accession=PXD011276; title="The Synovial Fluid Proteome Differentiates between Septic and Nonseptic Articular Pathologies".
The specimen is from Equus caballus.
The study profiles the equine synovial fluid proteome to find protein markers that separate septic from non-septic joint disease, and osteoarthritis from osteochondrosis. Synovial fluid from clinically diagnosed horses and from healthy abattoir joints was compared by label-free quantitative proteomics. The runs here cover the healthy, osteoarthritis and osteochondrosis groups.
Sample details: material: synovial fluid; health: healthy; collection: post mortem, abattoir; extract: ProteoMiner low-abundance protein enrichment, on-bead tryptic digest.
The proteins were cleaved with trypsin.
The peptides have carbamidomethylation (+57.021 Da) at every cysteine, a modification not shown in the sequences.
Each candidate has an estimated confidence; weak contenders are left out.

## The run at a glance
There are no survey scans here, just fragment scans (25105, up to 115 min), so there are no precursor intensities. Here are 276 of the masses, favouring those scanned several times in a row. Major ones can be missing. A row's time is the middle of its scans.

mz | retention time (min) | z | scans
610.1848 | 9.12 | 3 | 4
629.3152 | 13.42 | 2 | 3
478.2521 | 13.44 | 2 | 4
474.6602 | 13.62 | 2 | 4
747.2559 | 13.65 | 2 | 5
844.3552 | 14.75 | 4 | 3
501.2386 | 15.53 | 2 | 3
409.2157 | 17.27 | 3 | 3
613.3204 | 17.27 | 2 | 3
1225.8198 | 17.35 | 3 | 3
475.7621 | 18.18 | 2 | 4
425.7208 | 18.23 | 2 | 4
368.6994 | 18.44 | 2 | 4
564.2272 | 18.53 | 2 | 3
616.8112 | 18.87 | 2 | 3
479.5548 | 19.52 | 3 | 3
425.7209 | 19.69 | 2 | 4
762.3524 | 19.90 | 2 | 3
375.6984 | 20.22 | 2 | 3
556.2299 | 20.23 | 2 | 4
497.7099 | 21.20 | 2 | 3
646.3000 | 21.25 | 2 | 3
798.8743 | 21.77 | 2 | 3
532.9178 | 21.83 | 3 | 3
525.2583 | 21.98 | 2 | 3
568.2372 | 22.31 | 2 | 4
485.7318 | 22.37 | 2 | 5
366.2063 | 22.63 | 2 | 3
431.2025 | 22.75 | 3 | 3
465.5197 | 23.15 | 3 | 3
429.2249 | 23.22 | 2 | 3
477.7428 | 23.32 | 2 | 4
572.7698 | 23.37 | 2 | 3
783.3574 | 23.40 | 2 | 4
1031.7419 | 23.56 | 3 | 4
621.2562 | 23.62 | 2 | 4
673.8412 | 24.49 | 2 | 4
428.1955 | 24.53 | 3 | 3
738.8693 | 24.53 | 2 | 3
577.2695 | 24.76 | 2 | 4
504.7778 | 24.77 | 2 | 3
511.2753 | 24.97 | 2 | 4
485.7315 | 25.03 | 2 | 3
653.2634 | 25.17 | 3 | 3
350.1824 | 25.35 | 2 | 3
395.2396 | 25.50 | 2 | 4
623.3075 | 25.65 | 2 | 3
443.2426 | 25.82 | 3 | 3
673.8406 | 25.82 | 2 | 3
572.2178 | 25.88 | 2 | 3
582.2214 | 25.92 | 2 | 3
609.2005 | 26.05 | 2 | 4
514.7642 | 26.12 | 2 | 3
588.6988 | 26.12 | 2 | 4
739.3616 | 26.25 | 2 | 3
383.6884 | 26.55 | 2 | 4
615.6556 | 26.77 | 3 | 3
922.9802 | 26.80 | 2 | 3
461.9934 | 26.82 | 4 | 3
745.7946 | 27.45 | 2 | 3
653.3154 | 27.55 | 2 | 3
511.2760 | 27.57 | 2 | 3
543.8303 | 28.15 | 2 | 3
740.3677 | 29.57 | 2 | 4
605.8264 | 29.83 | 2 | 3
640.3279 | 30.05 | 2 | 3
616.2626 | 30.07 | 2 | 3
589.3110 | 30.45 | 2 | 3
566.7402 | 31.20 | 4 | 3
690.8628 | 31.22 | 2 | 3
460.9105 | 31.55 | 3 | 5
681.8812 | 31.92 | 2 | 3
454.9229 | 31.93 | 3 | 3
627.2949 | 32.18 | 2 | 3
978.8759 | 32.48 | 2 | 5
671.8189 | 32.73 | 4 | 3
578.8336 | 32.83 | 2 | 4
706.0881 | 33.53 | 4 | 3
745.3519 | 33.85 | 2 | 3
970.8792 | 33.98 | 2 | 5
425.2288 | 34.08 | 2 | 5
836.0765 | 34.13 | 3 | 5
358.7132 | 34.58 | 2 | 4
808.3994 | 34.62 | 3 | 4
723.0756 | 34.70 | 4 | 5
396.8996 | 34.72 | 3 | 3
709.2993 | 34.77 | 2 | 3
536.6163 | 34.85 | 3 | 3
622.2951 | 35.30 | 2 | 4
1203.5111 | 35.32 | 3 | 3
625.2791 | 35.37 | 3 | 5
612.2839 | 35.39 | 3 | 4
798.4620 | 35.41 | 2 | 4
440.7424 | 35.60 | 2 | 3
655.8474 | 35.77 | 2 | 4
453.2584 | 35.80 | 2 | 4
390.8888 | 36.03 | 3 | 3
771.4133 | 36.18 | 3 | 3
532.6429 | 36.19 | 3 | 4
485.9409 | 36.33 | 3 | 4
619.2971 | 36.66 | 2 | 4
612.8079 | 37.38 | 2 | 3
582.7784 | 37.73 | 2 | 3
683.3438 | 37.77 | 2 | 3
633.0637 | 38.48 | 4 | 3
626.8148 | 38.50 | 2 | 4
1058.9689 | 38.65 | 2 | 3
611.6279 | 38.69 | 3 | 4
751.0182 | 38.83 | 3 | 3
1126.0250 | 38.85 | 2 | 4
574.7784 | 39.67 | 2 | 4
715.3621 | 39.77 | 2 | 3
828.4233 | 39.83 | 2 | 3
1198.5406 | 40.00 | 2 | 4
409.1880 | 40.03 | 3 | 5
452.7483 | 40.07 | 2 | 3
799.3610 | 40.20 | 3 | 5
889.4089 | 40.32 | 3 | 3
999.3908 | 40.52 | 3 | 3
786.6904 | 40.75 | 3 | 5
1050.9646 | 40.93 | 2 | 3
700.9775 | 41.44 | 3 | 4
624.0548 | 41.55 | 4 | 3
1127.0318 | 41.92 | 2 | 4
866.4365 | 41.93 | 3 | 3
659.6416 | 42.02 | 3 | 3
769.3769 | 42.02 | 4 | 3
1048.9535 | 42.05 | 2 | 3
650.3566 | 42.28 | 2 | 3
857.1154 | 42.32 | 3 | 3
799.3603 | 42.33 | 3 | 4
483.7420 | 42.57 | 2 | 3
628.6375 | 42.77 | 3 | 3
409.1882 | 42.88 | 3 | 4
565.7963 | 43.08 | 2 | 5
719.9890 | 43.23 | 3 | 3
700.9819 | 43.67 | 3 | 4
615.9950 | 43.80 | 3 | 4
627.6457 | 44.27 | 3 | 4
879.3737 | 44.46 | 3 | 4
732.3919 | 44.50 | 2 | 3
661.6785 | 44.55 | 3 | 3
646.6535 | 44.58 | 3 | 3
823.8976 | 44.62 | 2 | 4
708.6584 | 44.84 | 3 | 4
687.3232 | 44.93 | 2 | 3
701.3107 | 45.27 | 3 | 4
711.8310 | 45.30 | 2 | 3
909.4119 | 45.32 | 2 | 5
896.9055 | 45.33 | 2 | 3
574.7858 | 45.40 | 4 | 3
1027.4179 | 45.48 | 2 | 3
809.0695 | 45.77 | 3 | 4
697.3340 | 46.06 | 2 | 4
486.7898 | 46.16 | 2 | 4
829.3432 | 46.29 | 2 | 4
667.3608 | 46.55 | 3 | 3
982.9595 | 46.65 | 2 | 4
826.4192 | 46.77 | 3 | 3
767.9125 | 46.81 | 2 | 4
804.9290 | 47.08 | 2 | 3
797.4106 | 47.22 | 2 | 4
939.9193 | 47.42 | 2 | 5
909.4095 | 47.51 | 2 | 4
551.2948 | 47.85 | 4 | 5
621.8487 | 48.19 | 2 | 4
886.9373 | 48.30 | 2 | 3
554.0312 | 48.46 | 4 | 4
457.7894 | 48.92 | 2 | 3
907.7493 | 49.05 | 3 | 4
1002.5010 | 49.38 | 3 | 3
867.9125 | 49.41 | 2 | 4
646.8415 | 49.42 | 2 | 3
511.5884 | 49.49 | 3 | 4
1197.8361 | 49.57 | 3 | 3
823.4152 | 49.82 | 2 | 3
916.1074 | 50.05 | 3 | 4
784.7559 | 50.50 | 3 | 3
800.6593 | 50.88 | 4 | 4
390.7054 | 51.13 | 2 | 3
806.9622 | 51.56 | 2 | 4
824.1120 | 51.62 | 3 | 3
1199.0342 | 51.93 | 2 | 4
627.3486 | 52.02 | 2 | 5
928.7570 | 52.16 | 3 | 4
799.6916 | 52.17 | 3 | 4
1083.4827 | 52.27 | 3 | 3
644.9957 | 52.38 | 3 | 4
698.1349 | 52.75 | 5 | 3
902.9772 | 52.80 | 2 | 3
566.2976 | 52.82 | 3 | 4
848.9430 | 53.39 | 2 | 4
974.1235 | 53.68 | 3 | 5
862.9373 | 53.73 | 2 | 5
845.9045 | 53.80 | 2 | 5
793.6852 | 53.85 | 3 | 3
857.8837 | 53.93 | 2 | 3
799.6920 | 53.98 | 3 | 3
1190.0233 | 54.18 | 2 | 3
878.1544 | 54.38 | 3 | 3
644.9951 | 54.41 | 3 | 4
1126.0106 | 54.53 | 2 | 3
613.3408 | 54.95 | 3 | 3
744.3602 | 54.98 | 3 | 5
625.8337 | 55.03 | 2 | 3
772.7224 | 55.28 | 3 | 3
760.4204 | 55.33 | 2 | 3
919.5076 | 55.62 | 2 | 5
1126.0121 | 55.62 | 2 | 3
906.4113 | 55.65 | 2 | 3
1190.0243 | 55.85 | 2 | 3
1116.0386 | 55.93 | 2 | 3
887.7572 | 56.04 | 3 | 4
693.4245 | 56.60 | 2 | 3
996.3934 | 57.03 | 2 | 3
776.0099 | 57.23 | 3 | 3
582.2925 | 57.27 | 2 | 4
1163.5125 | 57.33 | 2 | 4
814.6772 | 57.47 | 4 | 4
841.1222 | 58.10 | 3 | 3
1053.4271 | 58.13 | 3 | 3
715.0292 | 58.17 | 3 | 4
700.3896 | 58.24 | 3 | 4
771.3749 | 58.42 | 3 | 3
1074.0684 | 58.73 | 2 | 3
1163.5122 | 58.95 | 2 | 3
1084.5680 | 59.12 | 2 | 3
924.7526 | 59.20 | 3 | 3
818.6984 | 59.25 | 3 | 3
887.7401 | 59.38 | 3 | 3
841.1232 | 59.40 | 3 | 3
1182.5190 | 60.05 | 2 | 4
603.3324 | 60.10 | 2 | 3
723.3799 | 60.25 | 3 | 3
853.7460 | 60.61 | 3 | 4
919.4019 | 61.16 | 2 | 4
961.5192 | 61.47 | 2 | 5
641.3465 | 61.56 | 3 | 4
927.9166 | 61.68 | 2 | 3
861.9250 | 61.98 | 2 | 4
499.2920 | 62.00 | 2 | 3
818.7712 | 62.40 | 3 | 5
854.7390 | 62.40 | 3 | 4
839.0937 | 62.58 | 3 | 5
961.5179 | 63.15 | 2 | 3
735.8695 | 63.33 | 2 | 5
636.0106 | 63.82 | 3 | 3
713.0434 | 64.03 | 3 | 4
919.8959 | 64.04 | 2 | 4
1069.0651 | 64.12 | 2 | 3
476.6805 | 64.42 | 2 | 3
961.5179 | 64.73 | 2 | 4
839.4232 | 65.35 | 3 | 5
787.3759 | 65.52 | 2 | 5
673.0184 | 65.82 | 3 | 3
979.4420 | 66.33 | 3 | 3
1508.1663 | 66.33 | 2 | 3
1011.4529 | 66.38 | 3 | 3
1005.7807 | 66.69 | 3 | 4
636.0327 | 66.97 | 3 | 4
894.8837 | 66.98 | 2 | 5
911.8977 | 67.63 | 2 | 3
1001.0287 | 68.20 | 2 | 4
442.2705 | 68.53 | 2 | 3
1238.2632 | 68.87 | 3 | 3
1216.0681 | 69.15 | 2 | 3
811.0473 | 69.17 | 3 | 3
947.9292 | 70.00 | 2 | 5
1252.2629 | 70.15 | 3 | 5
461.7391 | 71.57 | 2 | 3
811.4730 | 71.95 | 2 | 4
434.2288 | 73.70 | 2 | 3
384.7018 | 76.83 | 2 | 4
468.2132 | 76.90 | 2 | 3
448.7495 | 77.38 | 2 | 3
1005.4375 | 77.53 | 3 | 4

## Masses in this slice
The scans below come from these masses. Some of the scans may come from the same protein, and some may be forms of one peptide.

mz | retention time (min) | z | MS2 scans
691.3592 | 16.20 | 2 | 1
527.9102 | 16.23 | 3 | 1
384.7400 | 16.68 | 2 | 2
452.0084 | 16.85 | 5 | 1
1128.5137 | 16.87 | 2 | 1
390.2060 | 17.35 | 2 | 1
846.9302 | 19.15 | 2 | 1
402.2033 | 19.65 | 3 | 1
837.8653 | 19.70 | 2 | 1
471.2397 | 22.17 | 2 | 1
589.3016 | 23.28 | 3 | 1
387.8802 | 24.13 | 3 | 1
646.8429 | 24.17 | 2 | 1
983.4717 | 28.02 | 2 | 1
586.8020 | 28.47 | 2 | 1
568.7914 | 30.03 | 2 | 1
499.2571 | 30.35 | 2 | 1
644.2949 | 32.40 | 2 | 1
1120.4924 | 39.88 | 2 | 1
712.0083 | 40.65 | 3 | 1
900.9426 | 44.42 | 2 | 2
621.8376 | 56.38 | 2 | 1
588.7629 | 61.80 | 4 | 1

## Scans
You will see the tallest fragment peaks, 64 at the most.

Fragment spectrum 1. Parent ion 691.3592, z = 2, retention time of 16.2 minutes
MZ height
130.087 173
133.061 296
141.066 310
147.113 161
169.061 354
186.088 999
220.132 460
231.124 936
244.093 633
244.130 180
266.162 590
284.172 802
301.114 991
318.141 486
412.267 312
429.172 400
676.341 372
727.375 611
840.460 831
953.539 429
Peak labels:
147.11 y1
284.17 y2
412.27 y3
727.38 y6
840.46 y7
953.54 y8
186.09 b2
301.11 b3
429.17 b4
130.09 y1-NH3
266.16 y2-H2O
169.06 b2-NH3
244.09 internal-DQ
244.13 internal-DK
Interpretation: ANDQILAEDKHK
Probability correct: 0.99

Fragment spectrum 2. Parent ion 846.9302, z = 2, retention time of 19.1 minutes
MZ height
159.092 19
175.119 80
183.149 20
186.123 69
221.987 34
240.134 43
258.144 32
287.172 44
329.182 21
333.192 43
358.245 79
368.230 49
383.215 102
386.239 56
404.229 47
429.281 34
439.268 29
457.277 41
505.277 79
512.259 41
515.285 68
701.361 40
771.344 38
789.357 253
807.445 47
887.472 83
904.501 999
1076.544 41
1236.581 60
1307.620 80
Peak labels:
175.12 y1
383.22 y3
512.26 y4
807.45 y7
904.50 y8
1076.54 y10
1236.58 y11
1307.62 y12
186.12 b2
287.17 b3
386.24 b4
457.28 b5
789.36 b8
887.47 y8-NH3
368.23 b4-H2O
439.27 b5-H2O
771.34 b8-H2O
358.25 a4
429.28 a5
240.13 internal-GTV-H2O
258.14 internal-GTV
329.18 internal-GTVA
Interpretation: KGTVACGDPPVVEHAR
Probability correct: 0.99

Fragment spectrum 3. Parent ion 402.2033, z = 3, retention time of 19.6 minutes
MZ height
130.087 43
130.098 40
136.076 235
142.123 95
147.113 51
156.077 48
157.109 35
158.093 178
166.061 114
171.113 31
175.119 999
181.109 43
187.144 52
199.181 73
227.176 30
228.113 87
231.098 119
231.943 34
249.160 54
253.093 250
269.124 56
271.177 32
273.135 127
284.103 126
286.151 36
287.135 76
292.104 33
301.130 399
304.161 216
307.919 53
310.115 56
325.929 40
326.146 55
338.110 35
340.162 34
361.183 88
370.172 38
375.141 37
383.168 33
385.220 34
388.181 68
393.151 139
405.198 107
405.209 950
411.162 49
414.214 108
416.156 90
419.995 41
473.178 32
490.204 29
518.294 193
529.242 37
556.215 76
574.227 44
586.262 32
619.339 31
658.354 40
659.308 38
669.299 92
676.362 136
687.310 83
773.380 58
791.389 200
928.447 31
Peak labels:
175.12 y1
304.16 y2
405.21 y3
518.29 y4
619.34 y5
676.36 y6
791.39 y7
928.45 y8
414.21 b3
529.24 b4
586.26 b5
687.31 b6
157.11 y1-H2O
158.09 y1-NH3
286.15 y2-H2O
287.14 y2-NH3
388.18 y3-NH3
658.35 y6-H2O
773.38 y7-H2O
669.30 b6-H2O
249.16 a2
231.10 internal-TE
253.09 internal-HD
273.14 internal-YH-CO
301.13 internal-YH
310.12 internal-HDG
411.16 internal-HDGT
416.16 internal-YHD
473.18 internal-YHDG
136.08 imm. Y
Interpretation: IYHDGTITER
Probability correct: 0.99

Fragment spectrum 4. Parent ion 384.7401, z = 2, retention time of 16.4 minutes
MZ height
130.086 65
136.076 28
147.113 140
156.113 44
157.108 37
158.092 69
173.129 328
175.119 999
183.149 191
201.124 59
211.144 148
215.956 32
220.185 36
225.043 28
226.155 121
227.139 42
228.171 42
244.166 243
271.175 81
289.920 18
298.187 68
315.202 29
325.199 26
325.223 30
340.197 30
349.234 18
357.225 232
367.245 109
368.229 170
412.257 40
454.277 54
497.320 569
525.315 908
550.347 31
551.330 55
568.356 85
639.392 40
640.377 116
Peak labels:
147.11 y1
244.17 y2
315.20 y3
412.26 y4
357.23 b3
454.28 b4
525.32 b5
130.09 y1-NH3
226.16 y2-H2O
227.14 y2-NH3
340.20 b3-NH3
497.32 a5
Interpretation: RSLPAPK
Probability correct: 0.98

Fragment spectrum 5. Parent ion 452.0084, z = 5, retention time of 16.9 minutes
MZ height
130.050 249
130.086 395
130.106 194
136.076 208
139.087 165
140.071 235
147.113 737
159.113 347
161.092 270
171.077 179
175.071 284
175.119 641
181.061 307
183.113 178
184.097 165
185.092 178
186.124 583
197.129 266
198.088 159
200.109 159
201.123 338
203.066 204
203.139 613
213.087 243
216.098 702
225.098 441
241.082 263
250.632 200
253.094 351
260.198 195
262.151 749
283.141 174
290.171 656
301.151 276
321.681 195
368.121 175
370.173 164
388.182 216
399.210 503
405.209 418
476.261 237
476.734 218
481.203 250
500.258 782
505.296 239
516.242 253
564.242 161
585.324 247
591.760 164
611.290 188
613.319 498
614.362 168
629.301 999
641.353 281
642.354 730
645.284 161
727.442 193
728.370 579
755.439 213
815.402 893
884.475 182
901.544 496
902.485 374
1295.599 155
Peak labels:
175.12 y1
262.15 y2
399.21 y3
200.11 y3++
500.26 y4
250.63 y4++
629.30 y5
728.37 y6
815.40 y7
476.73 y8++
591.76 y10++
1295.60 y11
186.12 b2
301.15 b3
388.18 b4
516.24 b5
645.28 b6
611.29 y5-H2O
283.14 b3-H2O
370.17 b4-H2O
368.12 internal-DDH
481.20 internal-LDDH
Interpretation: GKDSQETSQLDDHSVETHSR
Probability correct: 0.99

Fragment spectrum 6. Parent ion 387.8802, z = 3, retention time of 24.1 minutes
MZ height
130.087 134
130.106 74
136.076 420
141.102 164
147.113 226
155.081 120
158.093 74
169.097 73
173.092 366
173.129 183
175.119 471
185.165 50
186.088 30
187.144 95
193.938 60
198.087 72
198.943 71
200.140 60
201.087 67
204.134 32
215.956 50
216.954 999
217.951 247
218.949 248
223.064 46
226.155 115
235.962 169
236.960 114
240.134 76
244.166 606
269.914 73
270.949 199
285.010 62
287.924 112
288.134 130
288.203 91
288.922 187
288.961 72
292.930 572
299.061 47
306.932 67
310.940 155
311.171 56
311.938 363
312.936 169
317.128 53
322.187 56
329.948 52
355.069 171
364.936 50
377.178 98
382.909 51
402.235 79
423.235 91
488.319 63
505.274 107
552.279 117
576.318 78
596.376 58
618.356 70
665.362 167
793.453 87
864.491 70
Peak labels:
175.12 y1
322.19 y2
423.24 y3
552.28 y4
665.36 y5
793.45 y6
864.49 y7
201.09 b2
158.09 y1-NH3
240.13 b5-H2O++
173.09 a2
Interpretation: AEPAKIETFR
Probability correct: 0.99

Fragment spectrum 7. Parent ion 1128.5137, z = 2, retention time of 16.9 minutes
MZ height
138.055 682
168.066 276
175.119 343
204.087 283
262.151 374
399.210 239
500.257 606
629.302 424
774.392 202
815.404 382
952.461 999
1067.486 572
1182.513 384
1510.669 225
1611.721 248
Same neutral mass as scan 5, in a different charge state and at about the same time. Shared peaks include scan 5's y1, y2, y3, y4, y5 and y7.
Peak labels:
175.12 y1
262.15 y2
399.21 y3
500.26 y4
629.30 y5
815.40 y7
952.46 y8
1067.49 y9
1182.51 y10
Interpretation: GKDSQETSQLDDHSVETHSR
Probability correct: 0.99

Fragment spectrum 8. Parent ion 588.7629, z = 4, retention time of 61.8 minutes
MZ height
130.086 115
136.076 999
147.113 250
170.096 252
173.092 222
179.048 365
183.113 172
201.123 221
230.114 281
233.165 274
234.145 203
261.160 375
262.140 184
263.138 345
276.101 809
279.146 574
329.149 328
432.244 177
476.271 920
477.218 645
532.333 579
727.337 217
Peak labels: -
Interpretation: none found

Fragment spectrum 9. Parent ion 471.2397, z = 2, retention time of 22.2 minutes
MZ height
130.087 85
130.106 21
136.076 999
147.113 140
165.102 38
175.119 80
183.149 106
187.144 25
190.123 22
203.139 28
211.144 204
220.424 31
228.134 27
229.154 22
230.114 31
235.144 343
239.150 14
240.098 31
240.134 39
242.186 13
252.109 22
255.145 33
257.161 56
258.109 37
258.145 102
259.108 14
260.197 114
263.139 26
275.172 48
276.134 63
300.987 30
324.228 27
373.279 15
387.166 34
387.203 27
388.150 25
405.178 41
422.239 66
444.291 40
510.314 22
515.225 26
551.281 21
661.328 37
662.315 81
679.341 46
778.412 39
Peak labels:
147.11 y1
275.17 y2
422.24 y3
551.28 y4
679.34 y5
778.41 y6
263.14 b2
130.09 y1-NH3
257.16 y2-H2O
258.15 y2-NH3
661.33 y5-H2O
662.32 y5-NH3
235.14 a2
228.13 internal-VQ
230.11 internal-QE-CO
240.10 internal-QE-H2O
258.11 internal-QE
276.13 internal-FQ
387.17 internal-QEF-H2O
405.18 internal-QEF
136.08 imm. Y
Interpretation: YVQEFQK
Probability correct: 0.99

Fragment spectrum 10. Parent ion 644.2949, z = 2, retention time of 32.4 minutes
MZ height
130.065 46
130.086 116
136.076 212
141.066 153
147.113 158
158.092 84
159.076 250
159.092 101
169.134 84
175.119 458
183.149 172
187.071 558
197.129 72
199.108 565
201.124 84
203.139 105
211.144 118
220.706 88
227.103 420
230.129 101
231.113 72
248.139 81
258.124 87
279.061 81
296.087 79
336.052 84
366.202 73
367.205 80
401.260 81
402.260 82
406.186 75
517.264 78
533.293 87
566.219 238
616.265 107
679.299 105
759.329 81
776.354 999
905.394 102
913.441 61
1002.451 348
Peak labels:
175.12 y1
406.19 y3
566.22 y4
679.30 y5
776.35 y6
905.39 y7
1002.45 y8
187.07 b2
158.09 y1-NH3
759.33 y6-NH3
159.08 a2
169.13 internal-VP-CO
183.15 internal-PL-CO
197.13 internal-VP
199.11 internal-PE-CO
211.14 internal-PL
227.10 internal-PE
Interpretation: GEVPEPLCACR
Probability correct: 0.99

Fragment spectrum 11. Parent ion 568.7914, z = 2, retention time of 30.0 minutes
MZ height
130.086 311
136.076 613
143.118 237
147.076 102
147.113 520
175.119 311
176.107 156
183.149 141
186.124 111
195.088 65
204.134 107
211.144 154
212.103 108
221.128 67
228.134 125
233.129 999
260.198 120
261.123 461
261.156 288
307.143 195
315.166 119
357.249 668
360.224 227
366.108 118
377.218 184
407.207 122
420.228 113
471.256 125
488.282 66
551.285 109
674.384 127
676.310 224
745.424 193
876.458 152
Peak labels:
147.11 y1
204.13 y2
261.16 y3
360.22 y4
488.28 y5
674.38 y7
745.42 y8
876.46 y9
261.12 b2
130.09 y1-NH3
186.12 y2-H2O
471.26 y5-NH3
233.13 a2
228.13 internal-VQ
315.17 internal-SVQ
136.08 imm. Y
Interpretation: PYMASVQVGGK
Probability correct: 0.99

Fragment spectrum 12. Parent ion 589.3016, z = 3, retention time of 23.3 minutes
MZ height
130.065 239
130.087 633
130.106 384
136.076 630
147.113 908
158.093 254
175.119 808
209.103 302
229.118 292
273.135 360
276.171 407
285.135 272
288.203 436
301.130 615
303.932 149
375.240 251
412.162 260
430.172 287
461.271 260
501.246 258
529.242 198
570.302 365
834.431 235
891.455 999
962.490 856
Peak labels:
147.11 y1
461.27 y4
834.43 y8
891.46 y9
962.49 y10
276.17 b2
375.24 b3
130.09 y1-NH3
209.10 internal-HA
229.12 internal-VE
273.14 internal-YH-CO
301.13 internal-YH
412.16 internal-EYH-H2O
430.17 internal-EYH
529.24 internal-VEYH
136.08 imm. Y
Interpretation: FKVEYHAGGSTQNSIK
Probability correct: 0.90

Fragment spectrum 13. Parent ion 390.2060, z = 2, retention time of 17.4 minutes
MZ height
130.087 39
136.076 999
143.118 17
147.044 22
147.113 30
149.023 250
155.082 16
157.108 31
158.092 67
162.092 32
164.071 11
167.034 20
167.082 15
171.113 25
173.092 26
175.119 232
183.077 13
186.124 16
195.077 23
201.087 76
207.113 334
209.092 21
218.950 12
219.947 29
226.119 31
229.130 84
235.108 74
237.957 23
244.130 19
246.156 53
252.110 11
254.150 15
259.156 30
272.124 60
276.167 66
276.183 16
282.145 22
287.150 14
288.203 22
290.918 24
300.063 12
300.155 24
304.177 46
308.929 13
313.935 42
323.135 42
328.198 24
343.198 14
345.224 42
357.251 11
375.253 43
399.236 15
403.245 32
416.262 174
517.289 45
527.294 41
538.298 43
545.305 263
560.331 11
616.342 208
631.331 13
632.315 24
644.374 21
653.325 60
Peak labels:
175.12 y1
246.16 y2
345.22 y3
416.26 y4
545.31 y5
616.34 y6
235.11 b2
157.11 y1-H2O
158.09 y1-NH3
229.13 y2-NH3
328.20 y3-NH3
399.24 y4-NH3
527.29 y5-H2O
207.11 a2
143.12 internal-AV-CO
171.11 internal-AV
173.09 internal-AE-CO
183.08 internal-AE-H2O
201.09 internal-AE
272.12 internal-AEA
282.15 internal-EAV-H2O
300.16 internal-EAV
136.08 imm. Y
Interpretation: YAEAVAR
Probability correct: 0.99

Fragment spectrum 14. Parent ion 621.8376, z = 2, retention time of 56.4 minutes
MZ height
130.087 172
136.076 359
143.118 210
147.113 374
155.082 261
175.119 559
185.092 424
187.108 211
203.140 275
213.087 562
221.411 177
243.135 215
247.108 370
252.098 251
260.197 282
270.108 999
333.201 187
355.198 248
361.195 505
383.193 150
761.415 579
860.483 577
Peak labels:
175.12 y1
761.42 y7
860.48 y8
213.09 b2
270.11 b3
383.19 b4
252.10 b3-H2O
185.09 a2
355.20 a4
155.08 internal-PG
Interpretation: DPGIVGLLTSDR
Probability correct: 0.90

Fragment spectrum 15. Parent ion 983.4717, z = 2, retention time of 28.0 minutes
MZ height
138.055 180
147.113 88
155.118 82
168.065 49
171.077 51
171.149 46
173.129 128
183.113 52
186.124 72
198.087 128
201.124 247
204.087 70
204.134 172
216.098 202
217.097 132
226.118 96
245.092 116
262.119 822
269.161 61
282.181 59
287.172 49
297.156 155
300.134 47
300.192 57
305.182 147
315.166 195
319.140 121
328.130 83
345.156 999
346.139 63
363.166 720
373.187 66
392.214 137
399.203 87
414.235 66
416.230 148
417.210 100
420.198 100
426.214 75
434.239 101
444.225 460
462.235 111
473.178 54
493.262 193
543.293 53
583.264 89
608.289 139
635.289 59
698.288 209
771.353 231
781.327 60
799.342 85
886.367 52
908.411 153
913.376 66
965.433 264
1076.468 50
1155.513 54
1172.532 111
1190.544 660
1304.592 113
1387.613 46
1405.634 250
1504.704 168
Peak labels:
147.11 y1
204.13 y2
305.18 y3
392.21 y4
493.26 y5
608.29 y6
771.35 y7
908.41 y8
965.43 y9
1190.54 y11
1304.59 y12
1405.63 y13
1504.70 y14
262.12 b2
363.17 b3
462.24 b4
186.12 y2-H2O
287.17 y3-H2O
1076.47 y10-NH3
1172.53 y11-H2O
1387.61 y13-H2O
245.09 b2-NH3
345.16 b3-H2O
346.14 b3-NH3
444.23 b4-H2O
543.29 b5-H2O
434.24 a4
173.13 internal-TV-CO
183.11 internal-TV-H2O
198.09 internal-NT-H2O
201.12 internal-TV
216.10 internal-NT
226.12 internal-PQ
282.18 internal-TVV-H2O
297.16 internal-NTV-H2O
300.19 internal-TVV
315.17 internal-NTV
414.24 internal-NTVV
420.20 internal-PQGH
473.18 internal-GHYD
583.26 internal-PQGHY
698.29 internal-PQGHYD
Interpretation: FNTVVTNPQGHYDTSTGK
Probability correct: 0.99

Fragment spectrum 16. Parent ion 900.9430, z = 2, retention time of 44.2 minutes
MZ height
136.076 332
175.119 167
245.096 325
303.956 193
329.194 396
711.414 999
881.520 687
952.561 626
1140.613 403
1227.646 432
Peak labels:
175.12 y1
329.19 y3
711.41 y7
881.52 y9
952.56 y10
1140.61 y12
1227.65 y13
245.10 internal-PM[Oxidation]
Interpretation: NGPM[Oxidation]GTSGMAGLP[Oxidation]GLVGPR
Probability correct: 0.25
Lower-ranked matches: NGP[Oxidation]MGTSGMAGLP[Oxidation]GLVGPR (confidence 0.10); none of these (confidence 0.65)
Too few site-determining ions to place the modification firmly.

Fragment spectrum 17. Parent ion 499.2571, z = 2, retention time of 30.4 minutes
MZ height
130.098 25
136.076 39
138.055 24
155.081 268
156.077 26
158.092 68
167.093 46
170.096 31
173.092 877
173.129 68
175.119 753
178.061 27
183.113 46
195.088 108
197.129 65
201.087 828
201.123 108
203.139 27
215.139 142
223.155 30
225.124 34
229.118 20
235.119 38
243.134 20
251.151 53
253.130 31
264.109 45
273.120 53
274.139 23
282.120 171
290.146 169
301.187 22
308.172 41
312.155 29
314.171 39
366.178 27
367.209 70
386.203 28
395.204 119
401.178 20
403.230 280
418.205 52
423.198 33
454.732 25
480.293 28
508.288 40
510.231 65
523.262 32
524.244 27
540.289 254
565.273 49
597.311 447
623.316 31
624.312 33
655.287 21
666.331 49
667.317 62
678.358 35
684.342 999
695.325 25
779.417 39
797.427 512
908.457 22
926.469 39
Peak labels:
175.12 y1
290.15 y2
403.23 y3
251.15 b2
308.17 b3
395.20 b4
524.24 b5
158.09 y1-NH3
273.12 y2-NH3
386.20 y3-NH3
223.16 a2
367.21 a4
314.17 internal-EAL
Interpretation: HLGSEALDR
Probability correct: 0.95

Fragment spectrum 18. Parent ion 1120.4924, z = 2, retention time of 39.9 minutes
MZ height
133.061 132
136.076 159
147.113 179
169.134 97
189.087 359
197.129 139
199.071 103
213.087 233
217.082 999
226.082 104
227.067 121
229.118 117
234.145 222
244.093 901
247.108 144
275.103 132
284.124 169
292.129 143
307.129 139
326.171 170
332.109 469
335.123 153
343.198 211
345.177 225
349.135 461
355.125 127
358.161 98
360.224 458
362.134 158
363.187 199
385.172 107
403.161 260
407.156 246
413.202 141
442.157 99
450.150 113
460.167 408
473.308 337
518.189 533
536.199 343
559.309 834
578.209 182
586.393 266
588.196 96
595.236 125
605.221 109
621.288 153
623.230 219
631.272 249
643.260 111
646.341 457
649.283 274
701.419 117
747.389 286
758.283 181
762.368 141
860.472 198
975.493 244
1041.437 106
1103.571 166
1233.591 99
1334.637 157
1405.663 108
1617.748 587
Peak labels:
147.11 y1
234.15 y2
363.19 y3
559.31 y5
646.34 y6
747.39 y7
860.47 y8
975.49 y9
1233.59 y11
1334.64 y12
1405.66 y13
1617.75 y15
217.08 b2
332.11 b3
460.17 b4
623.23 b5
345.18 y3-H2O
199.07 b2-H2O
442.16 b4-H2O
605.22 b5-H2O
189.09 a2
595.24 a5
169.13 internal-PV-CO
197.13 internal-PV
213.09 internal-PD
229.12 internal-DL
244.09 internal-DQ
284.12 internal-PDA
292.13 internal-QY
326.17 internal-PVE
358.16 internal-EDL
385.17 internal-PDAT
407.16 internal-DQY
413.20 internal-SPVE
536.20 internal-EDQY
643.26 internal-PDATEE
136.08 imm. Y
Interpretation: SEDQYPDATEEDLTSPVESK
Probability correct: 0.99

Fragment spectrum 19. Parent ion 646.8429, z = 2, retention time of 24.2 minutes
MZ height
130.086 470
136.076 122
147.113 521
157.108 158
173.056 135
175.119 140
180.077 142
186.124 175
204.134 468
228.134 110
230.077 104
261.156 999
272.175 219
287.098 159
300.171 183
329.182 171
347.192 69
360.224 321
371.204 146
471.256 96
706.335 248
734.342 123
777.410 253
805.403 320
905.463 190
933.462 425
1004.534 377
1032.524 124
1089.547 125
Against scan 11, the neutral mass is about 156.10 Da heavier. The peaks in common include scan 11's y1, y2, y3 and y4.
Peak labels:
147.11 y1
204.13 y2
261.16 y3
360.22 y4
706.34 b6
805.40 b7
933.46 b8
1032.52 b9
1089.55 b10
130.09 y1-NH3
186.12 y2-H2O
471.26 y5-NH3
329.18 y7-NH3++
777.41 a7
905.46 a8
1004.53 a9
228.13 internal-VQ
136.08 imm. Y
Interpretation: RPYMASVQVGGK
Probability correct: 0.99

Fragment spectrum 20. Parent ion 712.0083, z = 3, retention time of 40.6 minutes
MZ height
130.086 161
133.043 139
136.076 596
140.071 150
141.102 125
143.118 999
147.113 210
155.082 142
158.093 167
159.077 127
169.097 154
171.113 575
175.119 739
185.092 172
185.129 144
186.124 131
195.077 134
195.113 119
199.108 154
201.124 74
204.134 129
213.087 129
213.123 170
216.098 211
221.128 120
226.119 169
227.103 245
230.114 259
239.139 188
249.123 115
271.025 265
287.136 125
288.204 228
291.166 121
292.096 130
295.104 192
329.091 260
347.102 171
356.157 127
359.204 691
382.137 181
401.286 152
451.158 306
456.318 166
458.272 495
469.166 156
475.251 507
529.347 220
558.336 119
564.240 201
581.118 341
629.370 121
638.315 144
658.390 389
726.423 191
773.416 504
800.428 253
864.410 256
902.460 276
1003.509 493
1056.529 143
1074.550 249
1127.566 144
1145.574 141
Peak labels:
175.12 y1
288.20 y2
401.29 y3
529.35 y4
658.39 y5
773.42 y6
902.46 y7
1003.51 y8
1074.55 y9
1145.57 y10
171.11 b2
158.09 y1-NH3
1056.53 y9-H2O
1127.57 y10-H2O
143.12 a2
287.14 internal-ASQ
329.09 internal-EGC-H2O
347.10 internal-EGC
133.04 imm. C(cam)
Interpretation: AVEGCVSASQAATEDEQLLR
Probability correct: 0.99
Likely interfering peptide: TQSM[Oxidation]GLGSDGFTDSHHFGVPEYPSSGK, 4+, precursor 711.07. Ions: y1 147.11, y2 204.13, b2 230.11, y3 291.17, y5 475.25, y6 638.32, y8 864.41

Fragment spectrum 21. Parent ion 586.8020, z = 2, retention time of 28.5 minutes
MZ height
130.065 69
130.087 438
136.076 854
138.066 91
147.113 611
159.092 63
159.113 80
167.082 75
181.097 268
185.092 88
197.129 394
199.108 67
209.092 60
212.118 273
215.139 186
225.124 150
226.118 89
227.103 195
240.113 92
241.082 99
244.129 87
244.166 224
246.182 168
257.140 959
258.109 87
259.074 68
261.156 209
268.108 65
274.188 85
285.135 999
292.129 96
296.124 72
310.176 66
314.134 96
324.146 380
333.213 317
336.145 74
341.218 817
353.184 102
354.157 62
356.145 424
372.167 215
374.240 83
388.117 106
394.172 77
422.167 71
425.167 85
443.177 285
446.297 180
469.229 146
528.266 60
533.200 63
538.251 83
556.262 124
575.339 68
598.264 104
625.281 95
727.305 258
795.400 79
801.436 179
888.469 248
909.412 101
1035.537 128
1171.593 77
Peak labels:
147.11 y1
246.18 y2
333.21 y3
446.30 y4
575.34 y5
801.44 y7
888.47 y8
1035.54 y9
285.14 b2
372.17 b3
598.26 b5
727.31 b6
130.09 y1-NH3
354.16 b3-H2O
909.41 b8-H2O
257.14 a2
296.12 internal-SPE-H2O
314.13 internal-SPE
356.15 internal-PEE
443.18 internal-SPEE
469.23 internal-PEEI
556.26 internal-PEEIS
Interpretation: HFSPEEISVK
Probability correct: 0.99

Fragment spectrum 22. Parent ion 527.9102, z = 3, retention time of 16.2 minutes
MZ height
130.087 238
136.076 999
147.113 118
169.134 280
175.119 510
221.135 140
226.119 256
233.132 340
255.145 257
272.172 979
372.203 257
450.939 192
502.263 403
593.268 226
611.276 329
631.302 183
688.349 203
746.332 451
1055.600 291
Peak labels:
175.12 y1
272.17 y2
502.26 y4
631.30 y5
746.33 y6
611.28 b6
255.15 y2-NH3
593.27 b6-H2O
226.12 internal-PQ
Interpretation: LSHGSEPQDETEPR
Probability correct: 0.90

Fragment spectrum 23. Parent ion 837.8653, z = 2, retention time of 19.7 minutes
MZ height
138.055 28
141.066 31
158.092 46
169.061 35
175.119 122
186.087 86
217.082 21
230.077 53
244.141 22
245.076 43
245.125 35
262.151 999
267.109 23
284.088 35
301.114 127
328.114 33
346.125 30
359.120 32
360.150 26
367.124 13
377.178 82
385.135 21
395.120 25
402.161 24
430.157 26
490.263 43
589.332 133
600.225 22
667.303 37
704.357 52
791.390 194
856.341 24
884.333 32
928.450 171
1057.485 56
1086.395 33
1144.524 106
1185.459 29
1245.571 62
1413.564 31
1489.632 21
Peak labels:
175.12 y1
262.15 y2
377.18 y3
490.26 y4
589.33 y5
704.36 y6
791.39 y7
928.45 y8
1057.49 y9
1144.52 y10
1245.57 y11
1489.63 y13
186.09 b2
301.11 b3
430.16 b4
884.33 b8
1086.40 b10
1185.46 b11
244.14 y2-H2O
245.13 y2-NH3
360.15 y3-NH3
169.06 b2-NH3
284.09 b3-NH3
600.23 b6-H2O
158.09 a2
402.16 a4
856.34 a8
217.08 internal-SE
230.08 internal-ND
245.08 internal-DE
267.11 internal-EH
328.11 internal-DET-H2O
346.13 internal-DET
359.12 internal-NDE
Interpretation: ANDETSEHSDVIDSR
Probability correct: 0.99

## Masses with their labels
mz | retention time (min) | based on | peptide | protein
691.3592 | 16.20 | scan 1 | ANDQILAEDKHK | Adenosine kinase (A0A9R1SKR4)
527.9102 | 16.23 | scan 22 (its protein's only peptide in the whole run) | LSHGSEPQDETEPR | LSP1 (rests on one peptide)
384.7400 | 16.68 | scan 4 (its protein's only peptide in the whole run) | RSLPAPK | SLAIN2 (rests on one peptide)
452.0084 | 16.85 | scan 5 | GKDSQETSQLDDHSVETHSR | SPP1
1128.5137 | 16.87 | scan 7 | GKDSQETSQLDDHSVETHSR | SPP1
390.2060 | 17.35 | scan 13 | YAEAVAR | PGK1
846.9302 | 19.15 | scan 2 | KGTVACGDPPVVEHAR | ACAN
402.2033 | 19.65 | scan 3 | IYHDGTITER | Complement factor D (A0A3Q2LBP6)
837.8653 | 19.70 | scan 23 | ANDETSEHSDVIDSR | SPP1
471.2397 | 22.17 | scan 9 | YVQEFQK | FSTL1
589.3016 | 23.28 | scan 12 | FKVEYHAGGSTQNSIK | Adenosine kinase (A0A9R1SKR4)
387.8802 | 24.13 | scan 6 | AEPAKIETFR | PGK1
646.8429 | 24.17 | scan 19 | RPYMASVQVGGK | Complement factor D (A0A3Q2LBP6)
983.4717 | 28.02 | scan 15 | FNTVVTNPQGHYDTSTGK | ADIB
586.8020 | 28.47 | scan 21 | HFSPEEISVK | HSPB6
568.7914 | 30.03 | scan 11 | PYMASVQVGGK | Complement factor D (A0A3Q2LBP6)
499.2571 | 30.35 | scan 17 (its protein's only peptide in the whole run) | HLGSEALDR | RABEP1 (rests on one peptide)
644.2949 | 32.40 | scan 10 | GEVPEPLCACR | KAZALD1
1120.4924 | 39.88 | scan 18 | SEDQYPDATEEDLTSPVESK | SPP1
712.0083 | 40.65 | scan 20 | AVEGCVSASQAATEDEQLLR | TLN1
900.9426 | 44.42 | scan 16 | NGPM[Oxidation]GTSGMAGLP[Oxidation]GLVGPR (only a guess) | ADIB, if the peptide is right
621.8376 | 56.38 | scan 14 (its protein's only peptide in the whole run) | DPGIVGLLTSDR | AMDHD2 (rests on one peptide)
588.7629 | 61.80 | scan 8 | unknown | -

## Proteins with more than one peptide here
- Scans 1 and 12: 2 peptides of Adenosine kinase (A0A9R1SKR4). These scans cover residues 35-46 and 56-71 of its 345 residues.
- Scans 3, 11 and 19: 3 peptides of Complement factor D (A0A3Q2LBP6). These scans cover residues 197-208 and 343-352 of its 419 residues.
- Scans 5, 7, 18 and 23: 3 peptides of Secreted phosphoprotein 1 (SPP1, F7AYC1). These scans cover residues 176-195, 220-239 and 249-263 of its 313 residues.
- Scans 6 and 13: 2 peptides of Phosphoglycerate kinase 1 (PGK1, P00559). These scans cover residues 142-151 and 324-330 of its 417 residues.